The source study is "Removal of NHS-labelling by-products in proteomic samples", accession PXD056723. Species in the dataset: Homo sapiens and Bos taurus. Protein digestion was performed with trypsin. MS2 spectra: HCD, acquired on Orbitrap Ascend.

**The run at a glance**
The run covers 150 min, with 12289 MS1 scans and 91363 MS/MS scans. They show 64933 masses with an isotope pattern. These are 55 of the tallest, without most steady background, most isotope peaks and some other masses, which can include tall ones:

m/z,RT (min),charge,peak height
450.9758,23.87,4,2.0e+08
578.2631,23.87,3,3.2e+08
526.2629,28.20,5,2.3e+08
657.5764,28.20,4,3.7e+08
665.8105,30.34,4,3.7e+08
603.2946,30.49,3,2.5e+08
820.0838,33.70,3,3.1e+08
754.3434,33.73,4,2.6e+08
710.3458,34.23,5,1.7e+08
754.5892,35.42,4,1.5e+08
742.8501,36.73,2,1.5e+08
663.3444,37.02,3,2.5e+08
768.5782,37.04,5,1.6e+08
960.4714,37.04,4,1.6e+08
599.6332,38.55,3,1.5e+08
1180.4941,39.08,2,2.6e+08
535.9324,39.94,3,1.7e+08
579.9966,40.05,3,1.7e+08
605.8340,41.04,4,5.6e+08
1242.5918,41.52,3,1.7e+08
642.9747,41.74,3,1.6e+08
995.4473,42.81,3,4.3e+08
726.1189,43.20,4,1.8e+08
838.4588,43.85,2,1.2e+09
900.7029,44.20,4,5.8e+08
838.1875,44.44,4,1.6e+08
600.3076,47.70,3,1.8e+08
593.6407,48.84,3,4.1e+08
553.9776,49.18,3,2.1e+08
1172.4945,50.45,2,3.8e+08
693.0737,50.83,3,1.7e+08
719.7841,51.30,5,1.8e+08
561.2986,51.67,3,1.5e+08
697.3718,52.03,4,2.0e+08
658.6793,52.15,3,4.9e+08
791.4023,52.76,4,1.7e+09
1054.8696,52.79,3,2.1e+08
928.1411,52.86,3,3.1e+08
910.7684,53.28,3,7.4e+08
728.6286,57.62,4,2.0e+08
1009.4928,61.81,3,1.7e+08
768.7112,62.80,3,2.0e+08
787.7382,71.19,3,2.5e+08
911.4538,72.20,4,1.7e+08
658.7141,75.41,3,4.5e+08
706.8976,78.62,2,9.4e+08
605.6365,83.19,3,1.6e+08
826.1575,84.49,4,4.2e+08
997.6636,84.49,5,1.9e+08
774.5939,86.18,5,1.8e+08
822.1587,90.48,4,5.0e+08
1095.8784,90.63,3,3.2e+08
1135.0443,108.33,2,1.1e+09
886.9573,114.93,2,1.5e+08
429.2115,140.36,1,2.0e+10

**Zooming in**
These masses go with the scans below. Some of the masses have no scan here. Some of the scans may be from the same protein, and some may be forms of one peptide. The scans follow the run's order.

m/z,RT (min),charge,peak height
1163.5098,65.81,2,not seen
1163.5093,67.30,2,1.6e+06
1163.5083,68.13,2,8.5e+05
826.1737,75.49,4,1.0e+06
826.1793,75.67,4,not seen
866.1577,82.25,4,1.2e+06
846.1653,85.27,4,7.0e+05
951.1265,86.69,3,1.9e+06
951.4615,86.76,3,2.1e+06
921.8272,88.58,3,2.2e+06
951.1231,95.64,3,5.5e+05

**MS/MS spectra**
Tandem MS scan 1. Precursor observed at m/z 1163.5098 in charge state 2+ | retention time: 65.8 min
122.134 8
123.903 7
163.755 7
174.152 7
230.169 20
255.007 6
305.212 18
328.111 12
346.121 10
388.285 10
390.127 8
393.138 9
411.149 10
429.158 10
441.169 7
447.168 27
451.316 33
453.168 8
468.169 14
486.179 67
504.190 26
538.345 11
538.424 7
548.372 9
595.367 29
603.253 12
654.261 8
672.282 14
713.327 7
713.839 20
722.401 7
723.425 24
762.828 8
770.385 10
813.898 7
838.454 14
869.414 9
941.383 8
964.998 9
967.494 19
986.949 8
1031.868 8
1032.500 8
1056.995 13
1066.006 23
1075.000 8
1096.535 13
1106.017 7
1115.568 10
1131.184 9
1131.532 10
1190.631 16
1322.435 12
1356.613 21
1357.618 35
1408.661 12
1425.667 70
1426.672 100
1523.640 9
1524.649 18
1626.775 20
Fragment ions: 305.212 = cleaved tag; 328.111 = b3-H2O; 346.121 = b3; 429.158 = b4-H2O; 447.168 = b4; 451.316 = y1; 486.179 = b5-H2O; 504.190 = b5; 538.345 = y2; 595.367 = y3; 603.253 = b6; 672.282 = b7-H2O; 723.425 = y4; 838.454 = y5; 967.494 = y6; 1096.535 = y7; 1425.667 = y10-H3PO4; 1426.672 = y10-H3PO4 M+1; 1523.640 = y10
Candidate: (+42.01)-STDTGVSLPS(+79.97)YEEDQGSK(+304.21) (98%)

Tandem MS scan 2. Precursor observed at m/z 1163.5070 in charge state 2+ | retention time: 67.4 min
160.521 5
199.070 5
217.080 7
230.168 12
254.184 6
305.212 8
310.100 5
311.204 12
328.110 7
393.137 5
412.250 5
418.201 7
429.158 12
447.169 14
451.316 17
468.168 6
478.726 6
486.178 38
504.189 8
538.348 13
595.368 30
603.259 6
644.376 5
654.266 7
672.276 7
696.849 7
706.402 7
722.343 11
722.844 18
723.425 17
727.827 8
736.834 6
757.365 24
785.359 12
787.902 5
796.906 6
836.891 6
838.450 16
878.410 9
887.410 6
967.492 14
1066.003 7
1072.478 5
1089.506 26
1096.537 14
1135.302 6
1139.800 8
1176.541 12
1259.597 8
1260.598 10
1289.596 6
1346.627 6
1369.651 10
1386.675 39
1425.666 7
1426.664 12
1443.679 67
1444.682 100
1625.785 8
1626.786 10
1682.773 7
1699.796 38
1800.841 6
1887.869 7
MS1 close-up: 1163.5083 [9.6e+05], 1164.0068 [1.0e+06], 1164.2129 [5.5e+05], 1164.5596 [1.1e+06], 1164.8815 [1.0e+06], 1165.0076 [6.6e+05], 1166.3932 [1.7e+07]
The same precursor as scan 1, but 2 min later. A modification may sit on another residue here, which would move the fragments between the two sites. The peaks in common include scan 1's b6, y1, y2, y3, y4, y5, y6 and y7.
Fragment ions: 199.070 = int TD-H2O; 217.080 = int TD; 305.212 = cleaved tag; 328.110 = b3-H2O; 429.158 = b4-H2O; 447.169 = b4; 451.316 = y1; 486.178 = b5-H2O; 504.189 = b5; 538.348 = y2; 595.368 = y3; 603.259 = b6; 672.276 = b7-H3PO4; 706.402 = y4-NH3; 722.343 = y10++; 722.844 = y10++ M+1; 723.425 = y4; 785.359 = b8-H3PO4; 838.450 = y5; 967.492 = y6; 1096.537 = y7; 1259.597 = y8; 1260.598 = y8 M+1; 1346.627 = y9; 1425.666 = y10-H2O; 1426.664 = y10-NH3; 1443.679 = y10; 1444.682 = y10 M+1; 1625.785 = y12-H3PO4; 1626.786 = y12-H3PO4 M+1
Candidate: (+42.01)-STDTGVS(+79.97)LPSYEEDQGSK(+304.21) (99%)

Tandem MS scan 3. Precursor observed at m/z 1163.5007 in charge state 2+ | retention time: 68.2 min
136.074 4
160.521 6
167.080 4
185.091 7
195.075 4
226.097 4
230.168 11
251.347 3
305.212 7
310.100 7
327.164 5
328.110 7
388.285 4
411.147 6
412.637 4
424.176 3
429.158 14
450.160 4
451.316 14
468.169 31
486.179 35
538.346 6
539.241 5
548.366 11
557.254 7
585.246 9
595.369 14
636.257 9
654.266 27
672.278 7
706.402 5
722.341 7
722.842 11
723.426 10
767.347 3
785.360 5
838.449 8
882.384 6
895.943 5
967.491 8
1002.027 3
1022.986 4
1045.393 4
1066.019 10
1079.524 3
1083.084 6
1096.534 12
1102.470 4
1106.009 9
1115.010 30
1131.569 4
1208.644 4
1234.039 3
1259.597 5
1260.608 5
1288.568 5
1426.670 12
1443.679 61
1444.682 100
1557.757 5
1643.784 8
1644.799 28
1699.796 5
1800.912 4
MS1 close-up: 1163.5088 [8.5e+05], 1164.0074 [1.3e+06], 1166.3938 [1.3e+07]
The same precursor as scan 2. A modification may sit on another residue here, which would move the fragments between the two sites. Recurring here: scan 2's y3, y4, y5, y6, y7, y8, y10 and y10++.
Fragment ions: 136.074 = immonium Y; 305.212 = cleaved tag; 328.110 = b3-H3PO4; 429.158 = b4-H3PO4; 451.316 = y1; 486.179 = b5-H3PO4; 538.346 = y2; 585.246 = b6-H3PO4; 595.369 = y3; 672.278 = b7-H3PO4; 706.402 = y4-NH3; 722.341 = y10++; 722.842 = y10++ M+1; 723.426 = y4; 785.360 = b8-H3PO4; 838.449 = y5; 967.491 = y6; 1096.534 = y7; 1259.597 = y8; 1260.608 = y8 M+1; 1443.679 = y10; 1444.682 = y10 M+1; 1643.784 = y12
Candidate: (+42.01)-S(+79.97)TDTGVSLPSYEEDQGSK(+304.21) (50%) or (+42.01)-STDT(+79.97)GVSLPSYEEDQGSK(+304.21) (35%) or (+42.01)-ST(+79.97)DTGVSLPSYEEDQGSK(+304.21) (10%)
The doubt is over which residue is modified.

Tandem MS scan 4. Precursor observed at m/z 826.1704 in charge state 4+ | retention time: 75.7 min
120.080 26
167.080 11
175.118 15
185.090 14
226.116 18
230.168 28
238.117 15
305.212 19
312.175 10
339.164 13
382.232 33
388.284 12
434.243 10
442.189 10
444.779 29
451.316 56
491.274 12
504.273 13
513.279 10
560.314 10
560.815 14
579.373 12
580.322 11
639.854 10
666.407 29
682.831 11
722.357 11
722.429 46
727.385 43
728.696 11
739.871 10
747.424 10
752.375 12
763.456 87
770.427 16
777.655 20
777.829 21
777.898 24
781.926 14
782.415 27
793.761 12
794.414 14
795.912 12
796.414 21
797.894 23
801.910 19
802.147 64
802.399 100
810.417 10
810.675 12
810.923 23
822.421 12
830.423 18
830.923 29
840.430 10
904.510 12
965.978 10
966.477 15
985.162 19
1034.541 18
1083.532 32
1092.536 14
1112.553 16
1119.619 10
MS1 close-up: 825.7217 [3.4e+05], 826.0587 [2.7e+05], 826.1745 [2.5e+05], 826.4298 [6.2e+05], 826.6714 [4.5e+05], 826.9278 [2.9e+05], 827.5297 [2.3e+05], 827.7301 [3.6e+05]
Fragment ions: 120.080 = immonium F; 305.212 = cleaved tag; 382.232 = y4++; 451.316 = y1; 560.314 = y8++; 560.815 = y8++ M+1; 579.373 = y2; 666.407 = y3; 682.831 = b9++; 763.456 = y4; 795.912 = b11++; 796.414 = b11++ M+1; 830.423 = b12-H2O++; 830.923 = b12-H2O++ M+1; 904.510 = b6-H3PO4; 965.978 = b15-H2O++; 966.477 = b15-NH3++; 1119.619 = y8
Candidate: (+304.21)-SVSTRS(+79.97)PHQLLSPSSFSPSATPSQK(+304.21) (45%) or (+304.21)-SVS(+79.97)TRSPHQLLSPSSFSPSATPSQK(+304.21) (20%) or (+304.21)-S(+79.97)VSTRSPHQLLSPSSFSPSATPSQK(+304.21) (15%) or (+304.21)-SVST(+79.97)RSPHQLLSPSSFSPSATPSQK(+304.21) (5%)
The doubt is over which residue is modified.

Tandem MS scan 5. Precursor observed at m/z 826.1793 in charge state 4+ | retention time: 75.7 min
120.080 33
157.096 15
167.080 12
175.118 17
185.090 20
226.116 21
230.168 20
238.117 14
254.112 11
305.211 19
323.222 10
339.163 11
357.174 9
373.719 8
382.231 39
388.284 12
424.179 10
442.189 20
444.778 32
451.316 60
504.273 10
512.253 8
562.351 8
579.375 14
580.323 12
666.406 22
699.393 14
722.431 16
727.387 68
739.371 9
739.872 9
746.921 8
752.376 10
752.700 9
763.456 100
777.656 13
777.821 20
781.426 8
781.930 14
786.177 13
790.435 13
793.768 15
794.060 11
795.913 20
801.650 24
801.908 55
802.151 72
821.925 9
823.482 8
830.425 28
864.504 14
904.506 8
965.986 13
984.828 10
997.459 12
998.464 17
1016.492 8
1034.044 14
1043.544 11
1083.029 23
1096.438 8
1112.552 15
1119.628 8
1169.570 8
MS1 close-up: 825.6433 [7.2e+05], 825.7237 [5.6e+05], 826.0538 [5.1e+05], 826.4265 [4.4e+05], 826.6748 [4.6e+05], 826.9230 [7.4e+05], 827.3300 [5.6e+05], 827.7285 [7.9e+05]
Fragment ions: 120.080 = immonium F; 305.211 = cleaved tag; 357.174 = int PSAT; 373.719 = y4-NH3++; 382.231 = y4++; 451.316 = y1; 562.351 = y2-NH3; 579.375 = y2; 666.406 = y3; 739.371 = b10++; 739.872 = b10++ M+1; 746.921 = b11-H3PO4++; 763.456 = y4; 790.435 = b12-H3PO4++; 795.913 = b11++; 821.925 = precursor-NH3++++; 830.425 = b12-H2O++; 864.504 = y5; 904.506 = b6-H3PO4; 965.986 = b15-H2O++; 1083.029 = b17-H2O++; 1119.628 = y8
Candidate: (+304.21)-SVSTRS(+79.97)PHQLLSPSSFSPSATPSQK(+304.21) (45%) or (+304.21)-S(+79.97)VSTRSPHQLLSPSSFSPSATPSQK(+304.21) (20%) or (+304.21)-SVS(+79.97)TRSPHQLLSPSSFSPSATPSQK(+304.21) (20%) or (+304.21)-SVST(+79.97)RSPHQLLSPSSFSPSATPSQK(+304.21) (5%)
The doubt is over which residue is modified.

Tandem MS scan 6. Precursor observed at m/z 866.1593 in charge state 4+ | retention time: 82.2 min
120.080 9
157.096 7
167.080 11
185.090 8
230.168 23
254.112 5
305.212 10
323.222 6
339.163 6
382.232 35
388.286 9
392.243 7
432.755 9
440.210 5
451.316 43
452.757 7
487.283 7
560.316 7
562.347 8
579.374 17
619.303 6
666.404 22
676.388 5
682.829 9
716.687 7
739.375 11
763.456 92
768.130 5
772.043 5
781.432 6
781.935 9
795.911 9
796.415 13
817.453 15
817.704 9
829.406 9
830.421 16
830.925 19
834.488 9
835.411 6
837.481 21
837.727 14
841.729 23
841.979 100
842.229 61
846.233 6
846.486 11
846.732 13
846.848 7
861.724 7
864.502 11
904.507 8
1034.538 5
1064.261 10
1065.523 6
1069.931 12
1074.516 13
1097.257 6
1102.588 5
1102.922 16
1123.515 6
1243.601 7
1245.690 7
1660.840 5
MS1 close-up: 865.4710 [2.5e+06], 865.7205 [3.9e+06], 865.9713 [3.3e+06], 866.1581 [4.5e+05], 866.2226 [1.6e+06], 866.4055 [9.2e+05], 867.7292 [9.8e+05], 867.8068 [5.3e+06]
Fragment ions: 120.080 = immonium F; 305.212 = cleaved tag; 382.232 = y4++; 392.243 = b1; 432.755 = y5++; 451.316 = y1; 452.757 = b6-H3PO4++; 560.316 = y8++; 562.347 = y2-NH3; 579.374 = y2; 666.404 = y3; 682.829 = b9++; 739.375 = b10++; 763.456 = y4; 795.911 = b11++; 796.415 = b11++ M+1; 830.421 = b12-H3PO4++; 830.925 = b12-H3PO4++ M+1; 846.486 = y5-H2O; 864.502 = y5; 904.507 = b6-H3PO4; 1102.588 = y8-NH3
Candidate: (+304.21)-SVSTRS(+79.97)PHQLLS(+79.97)PSSFS(+79.97)PSATPSQK(+304.21) (55%) or (+304.21)-SVSTRS(+79.97)PHQLLS(+79.97)PSS(+79.97)FSPSATPSQK(+304.21) (15%) or (+304.21)-SVSTRS(+79.97)PHQLLS(+79.97)PS(+79.97)SFSPSATPSQK(+304.21) (15%) or (+304.21)-SVS(+79.97)TRSPHQLLS(+79.97)PS(+79.97)SFSPSATPSQK(+304.21) (5%)
The doubt is over which residue is modified.

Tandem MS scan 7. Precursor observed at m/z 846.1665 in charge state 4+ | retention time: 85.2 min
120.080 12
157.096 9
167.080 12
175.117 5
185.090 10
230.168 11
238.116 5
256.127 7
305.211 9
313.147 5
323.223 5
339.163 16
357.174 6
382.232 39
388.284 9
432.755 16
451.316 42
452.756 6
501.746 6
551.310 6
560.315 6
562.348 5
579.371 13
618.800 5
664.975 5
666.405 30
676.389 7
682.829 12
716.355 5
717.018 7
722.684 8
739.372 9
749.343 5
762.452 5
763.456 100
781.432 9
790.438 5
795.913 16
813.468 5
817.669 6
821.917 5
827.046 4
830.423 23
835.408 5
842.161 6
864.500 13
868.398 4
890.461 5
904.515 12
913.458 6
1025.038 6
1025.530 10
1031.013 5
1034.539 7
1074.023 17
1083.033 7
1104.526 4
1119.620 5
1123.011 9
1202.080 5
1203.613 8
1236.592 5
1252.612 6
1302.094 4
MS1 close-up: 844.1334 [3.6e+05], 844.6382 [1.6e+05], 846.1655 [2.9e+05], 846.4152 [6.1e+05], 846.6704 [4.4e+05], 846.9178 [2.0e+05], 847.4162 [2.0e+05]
Fragment ions: 120.080 = immonium F; 157.096 = int PS-CO; 167.080 = int PS-H2O; 185.090 = int PS; 238.116 = int PSA-H2O; 256.127 = int PSA; 305.211 = cleaved tag; 313.147 = int PSQ; 357.174 = int PSAT; 382.232 = y4++; 432.755 = y5++; 451.316 = y1; 452.756 = b6-H3PO4++; 501.746 = b6++; 551.310 = y8-H2O++; 560.315 = y8++; 562.348 = y2-NH3; 579.371 = y2; 618.800 = b8++; 666.405 = y3; 682.829 = b9++; 739.372 = b10++; 763.456 = y4; 795.913 = b11++; 830.423 = b12-H3PO4++; 864.500 = y5; 904.515 = b6-H3PO4; 1083.033 = b17-H3PO4++; 1119.620 = y8; 1123.011 = b17-H2O++; 1236.592 = b8
Candidate: (+304.21)-SVSTRS(+79.97)PHQLLS(+79.97)PSSFSPSATPSQK(+304.21) (40%) or (+304.21)-SVS(+79.97)TRSPHQLLS(+79.97)PSSFSPSATPSQK(+304.21) (15%) or (+304.21)-SVSTRS(+79.97)PHQLLSPSSFS(+79.97)PSATPSQK(+304.21) (10%) or (+304.21)-S(+79.97)VSTRSPHQLLS(+79.97)PSSFSPSATPSQK(+304.21) (10%) or anything else (25%)
The doubt is over which residue is modified.

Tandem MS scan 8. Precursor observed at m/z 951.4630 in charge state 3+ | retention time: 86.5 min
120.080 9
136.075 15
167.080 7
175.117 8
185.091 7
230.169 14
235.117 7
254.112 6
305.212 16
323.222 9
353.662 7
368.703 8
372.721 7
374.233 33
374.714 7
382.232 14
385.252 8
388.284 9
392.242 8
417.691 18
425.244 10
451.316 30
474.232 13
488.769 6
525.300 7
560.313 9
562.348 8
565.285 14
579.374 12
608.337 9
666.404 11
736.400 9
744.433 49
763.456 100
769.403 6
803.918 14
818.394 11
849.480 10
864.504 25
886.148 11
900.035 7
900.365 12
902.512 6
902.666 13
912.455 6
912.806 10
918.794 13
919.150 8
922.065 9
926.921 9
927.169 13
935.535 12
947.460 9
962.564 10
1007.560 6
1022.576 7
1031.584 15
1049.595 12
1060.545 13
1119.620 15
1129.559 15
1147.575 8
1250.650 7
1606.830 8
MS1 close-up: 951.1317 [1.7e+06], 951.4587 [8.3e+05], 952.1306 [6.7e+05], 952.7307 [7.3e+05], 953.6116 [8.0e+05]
Fragment ions: 120.080 = immonium F; 167.080 = int SP-H2O; 185.091 = int SP; 235.117 = int PH; 305.212 = cleaved tag; 353.662 = b3++; 368.703 = b4-H3PO4++; 382.232 = y4++; 417.691 = b4++; 425.244 = b5-H3PO4++; 451.316 = y1; 474.232 = b5++; 525.300 = b7-H3PO4++; 560.313 = y8++; 562.348 = y2-NH3; 565.285 = b7-H2O++; 579.374 = y2; 608.337 = b3-H3PO4; 666.404 = y3; 736.400 = b4-H3PO4; 763.456 = y4; 803.918 = y13-H3PO4++; 849.480 = b5-H3PO4; 864.504 = y5; 935.535 = y6; 947.460 = b5; 962.564 = b6-H3PO4; 1022.576 = y7; 1049.595 = b7-H3PO4; 1060.545 = b6; 1119.620 = y8; 1129.559 = b7-H2O; 1147.575 = b7; 1606.830 = y13-H3PO4
Candidate: (+304.21)-S(+79.97)PHQLLSPSSFS(+79.97)PSATPSQK(+304.21) with an M+1 precursor (65%) or (+304.21)-S(+79.97)PHQLLSPSS(+79.97)FSPSATPSQK(+304.21) with an M+1 precursor (15%) or (+304.21)-S(+79.97)PHQLLSPS(+79.97)SFSPSATPSQK(+304.21) with an M+1 precursor (15%)
The doubt is over which residue is modified.

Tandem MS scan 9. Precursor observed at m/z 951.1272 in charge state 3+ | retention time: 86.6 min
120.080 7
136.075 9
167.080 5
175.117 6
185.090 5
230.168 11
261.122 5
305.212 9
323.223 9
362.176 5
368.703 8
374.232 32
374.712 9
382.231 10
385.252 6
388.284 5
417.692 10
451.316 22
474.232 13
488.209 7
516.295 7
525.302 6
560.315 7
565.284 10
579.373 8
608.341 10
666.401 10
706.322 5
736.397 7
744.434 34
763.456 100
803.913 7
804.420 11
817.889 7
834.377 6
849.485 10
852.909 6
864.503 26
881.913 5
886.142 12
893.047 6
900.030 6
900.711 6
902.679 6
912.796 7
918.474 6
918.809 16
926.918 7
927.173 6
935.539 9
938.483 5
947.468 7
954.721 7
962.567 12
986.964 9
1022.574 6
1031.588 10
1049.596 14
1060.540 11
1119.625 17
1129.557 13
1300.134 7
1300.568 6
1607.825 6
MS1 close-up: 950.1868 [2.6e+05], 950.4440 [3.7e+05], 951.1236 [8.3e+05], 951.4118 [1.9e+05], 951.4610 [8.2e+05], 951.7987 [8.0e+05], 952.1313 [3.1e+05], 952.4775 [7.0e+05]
Fragment ions: 120.080 = immonium F; 167.080 = int SP-H2O; 185.090 = int SP; 305.212 = cleaved tag; 368.703 = b4-H3PO4++; 382.231 = y4++; 417.692 = b4++; 451.316 = y1; 474.232 = b5++; 525.302 = b7-H3PO4++; 560.315 = y8++; 565.284 = b7-H2O++; 579.373 = y2; 608.341 = b3-H3PO4; 666.401 = y3; 706.322 = b3; 736.397 = b4-H3PO4; 763.456 = y4; 803.913 = y13-H3PO4++; 804.420 = y13-H3PO4++ M+1; 817.889 = b12-H3PO4++; 834.377 = b4; 849.485 = b5-H3PO4; 852.909 = y13++; 864.503 = y5; 918.474 = precursor-H3PO4+++; 918.809 = precursor-H3PO4+++ M+1; 935.539 = y6; 947.468 = b5; 962.567 = b6-H3PO4; 1022.574 = y7; 1049.596 = b7-H3PO4; 1060.540 = b6; 1119.625 = y8; 1129.557 = b7-H2O
Candidate: (+304.21)-S(+79.97)PHQLLSPSSFS(+79.97)PSATPSQK(+304.21) (70%) or (+304.21)-S(+79.97)PHQLLSPSS(+79.97)FSPSATPSQK(+304.21) (15%) or (+304.21)-S(+79.97)PHQLLSPS(+79.97)SFSPSATPSQK(+304.21) (10%)
The doubt is over which residue is modified.

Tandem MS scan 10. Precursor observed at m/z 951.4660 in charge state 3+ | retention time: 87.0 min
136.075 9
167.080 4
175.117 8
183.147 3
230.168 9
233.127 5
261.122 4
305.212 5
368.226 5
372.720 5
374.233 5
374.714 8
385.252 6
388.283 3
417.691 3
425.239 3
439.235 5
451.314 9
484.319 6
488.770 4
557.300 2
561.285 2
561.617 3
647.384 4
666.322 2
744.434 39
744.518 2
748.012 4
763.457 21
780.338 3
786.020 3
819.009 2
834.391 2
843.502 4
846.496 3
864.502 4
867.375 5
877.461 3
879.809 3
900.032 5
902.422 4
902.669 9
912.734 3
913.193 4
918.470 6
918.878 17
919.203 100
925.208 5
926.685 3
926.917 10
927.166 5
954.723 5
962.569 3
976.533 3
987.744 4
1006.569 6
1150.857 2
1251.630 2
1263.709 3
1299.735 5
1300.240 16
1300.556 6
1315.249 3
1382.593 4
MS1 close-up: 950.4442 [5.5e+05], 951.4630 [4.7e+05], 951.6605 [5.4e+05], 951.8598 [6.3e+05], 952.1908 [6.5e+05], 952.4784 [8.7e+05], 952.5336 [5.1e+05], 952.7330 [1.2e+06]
Fragment ions: 305.212 = cleaved tag; 417.691 = b4++; 425.239 = b5-H3PO4++; 451.314 = y1; 763.457 = y4; 846.496 = y5-H2O; 864.502 = y5; 918.470 = precursor-H3PO4+++; 962.569 = b6-H3PO4
Candidate: (+304.21)-S(+79.97)PHQLLSPSSFS(+79.97)PSATPSQK(+304.21) with an M+1 precursor (40%) or (+304.21)-S(+79.97)PHQLLS(+79.97)PSSFSPSATPSQK(+304.21) with an M+1 precursor (20%) or (+304.21)-S(+79.97)PHQLLSPSSFSPS(+79.97)ATPSQK(+304.21) with an M+1 precursor (10%) or (+304.21)-S(+79.97)PHQLLSPSS(+79.97)FSPSATPSQK(+304.21) with an M+1 precursor (5%) or anything else (25%)
The doubt is over which residue is modified.

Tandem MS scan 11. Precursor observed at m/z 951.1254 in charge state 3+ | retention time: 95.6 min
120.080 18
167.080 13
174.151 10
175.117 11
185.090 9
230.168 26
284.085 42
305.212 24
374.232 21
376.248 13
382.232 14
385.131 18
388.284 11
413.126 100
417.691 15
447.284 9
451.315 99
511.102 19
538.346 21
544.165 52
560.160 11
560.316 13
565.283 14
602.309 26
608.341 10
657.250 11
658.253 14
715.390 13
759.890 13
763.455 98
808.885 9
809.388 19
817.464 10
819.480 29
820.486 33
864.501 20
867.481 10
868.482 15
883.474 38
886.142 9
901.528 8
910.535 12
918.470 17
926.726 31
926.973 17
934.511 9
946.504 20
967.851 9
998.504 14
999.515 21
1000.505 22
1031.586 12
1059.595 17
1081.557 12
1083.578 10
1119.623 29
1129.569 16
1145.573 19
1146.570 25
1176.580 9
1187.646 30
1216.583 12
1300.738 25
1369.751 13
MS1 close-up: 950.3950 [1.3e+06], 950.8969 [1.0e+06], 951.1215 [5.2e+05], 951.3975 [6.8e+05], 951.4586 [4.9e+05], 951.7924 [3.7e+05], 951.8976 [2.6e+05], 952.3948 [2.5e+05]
Fragment ions: 120.080 = immonium F; 305.212 = cleaved tag; 382.232 = y4++; 417.691 = b4++; 451.315 = y1; 560.316 = y8++; 565.283 = b7-H3PO4++; 608.341 = b3-H3PO4; 763.455 = y4; 864.501 = y5; 918.470 = precursor-H3PO4+++; 1000.505 = y16-H2O++; 1119.623 = y8; 1129.569 = b7-H3PO4
Candidate: (+304.21)-S(+79.97)PHQLLS(+79.97)PSSFSPSATPSQK(+304.21) (90%)

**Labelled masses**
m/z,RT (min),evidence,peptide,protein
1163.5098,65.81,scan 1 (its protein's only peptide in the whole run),(+42.01)-STDTGVSLPS(+79.97)YEEDQGSK(+304.21),HIGD1A (rests on one peptide)
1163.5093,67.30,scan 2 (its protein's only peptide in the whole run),(+42.01)-STDTGVS(+79.97)LPSYEEDQGSK(+304.21),HIGD1A (rests on one peptide)
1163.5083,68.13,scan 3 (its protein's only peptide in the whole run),(+42.01)-S(+79.97)TDTGVSLPSYEEDQGSK(+304.21) (site uncertain),HIGD1A (rests on one peptide)
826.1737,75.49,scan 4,(+304.21)-SVSTRS(+79.97)PHQLLSPSSFSPSATPSQK(+304.21) (site uncertain),POLA2
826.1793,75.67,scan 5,(+304.21)-SVSTRS(+79.97)PHQLLSPSSFSPSATPSQK(+304.21) (site uncertain),POLA2
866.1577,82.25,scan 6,(+304.21)-SVSTRS(+79.97)PHQLLS(+79.97)PSSFS(+79.97)PSATPSQK(+304.21) (site uncertain),POLA2
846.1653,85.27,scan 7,(+304.21)-SVSTRS(+79.97)PHQLLS(+79.97)PSSFSPSATPSQK(+304.21) (only a guess),"POLA2, if the peptide is right"
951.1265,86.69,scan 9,(+304.21)-S(+79.97)PHQLLSPSSFS(+79.97)PSATPSQK(+304.21) (site uncertain),POLA2
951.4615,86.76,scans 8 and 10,(+304.21)-S(+79.97)PHQLLSPSSFS(+79.97)PSATPSQK(+304.21) with an M+1 precursor (site uncertain),POLA2
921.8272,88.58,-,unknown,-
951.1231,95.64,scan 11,(+304.21)-S(+79.97)PHQLLS(+79.97)PSSFSPSATPSQK(+304.21),POLA2

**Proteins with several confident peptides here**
- Scans 4, 5, 6, 8, 9 and 11: 2 peptides of DNA polymerase alpha subunit B (POLA2, Q14181). These scans cover residues 136-160 of its 598 residues. Scans 7 and 10 may belong here too.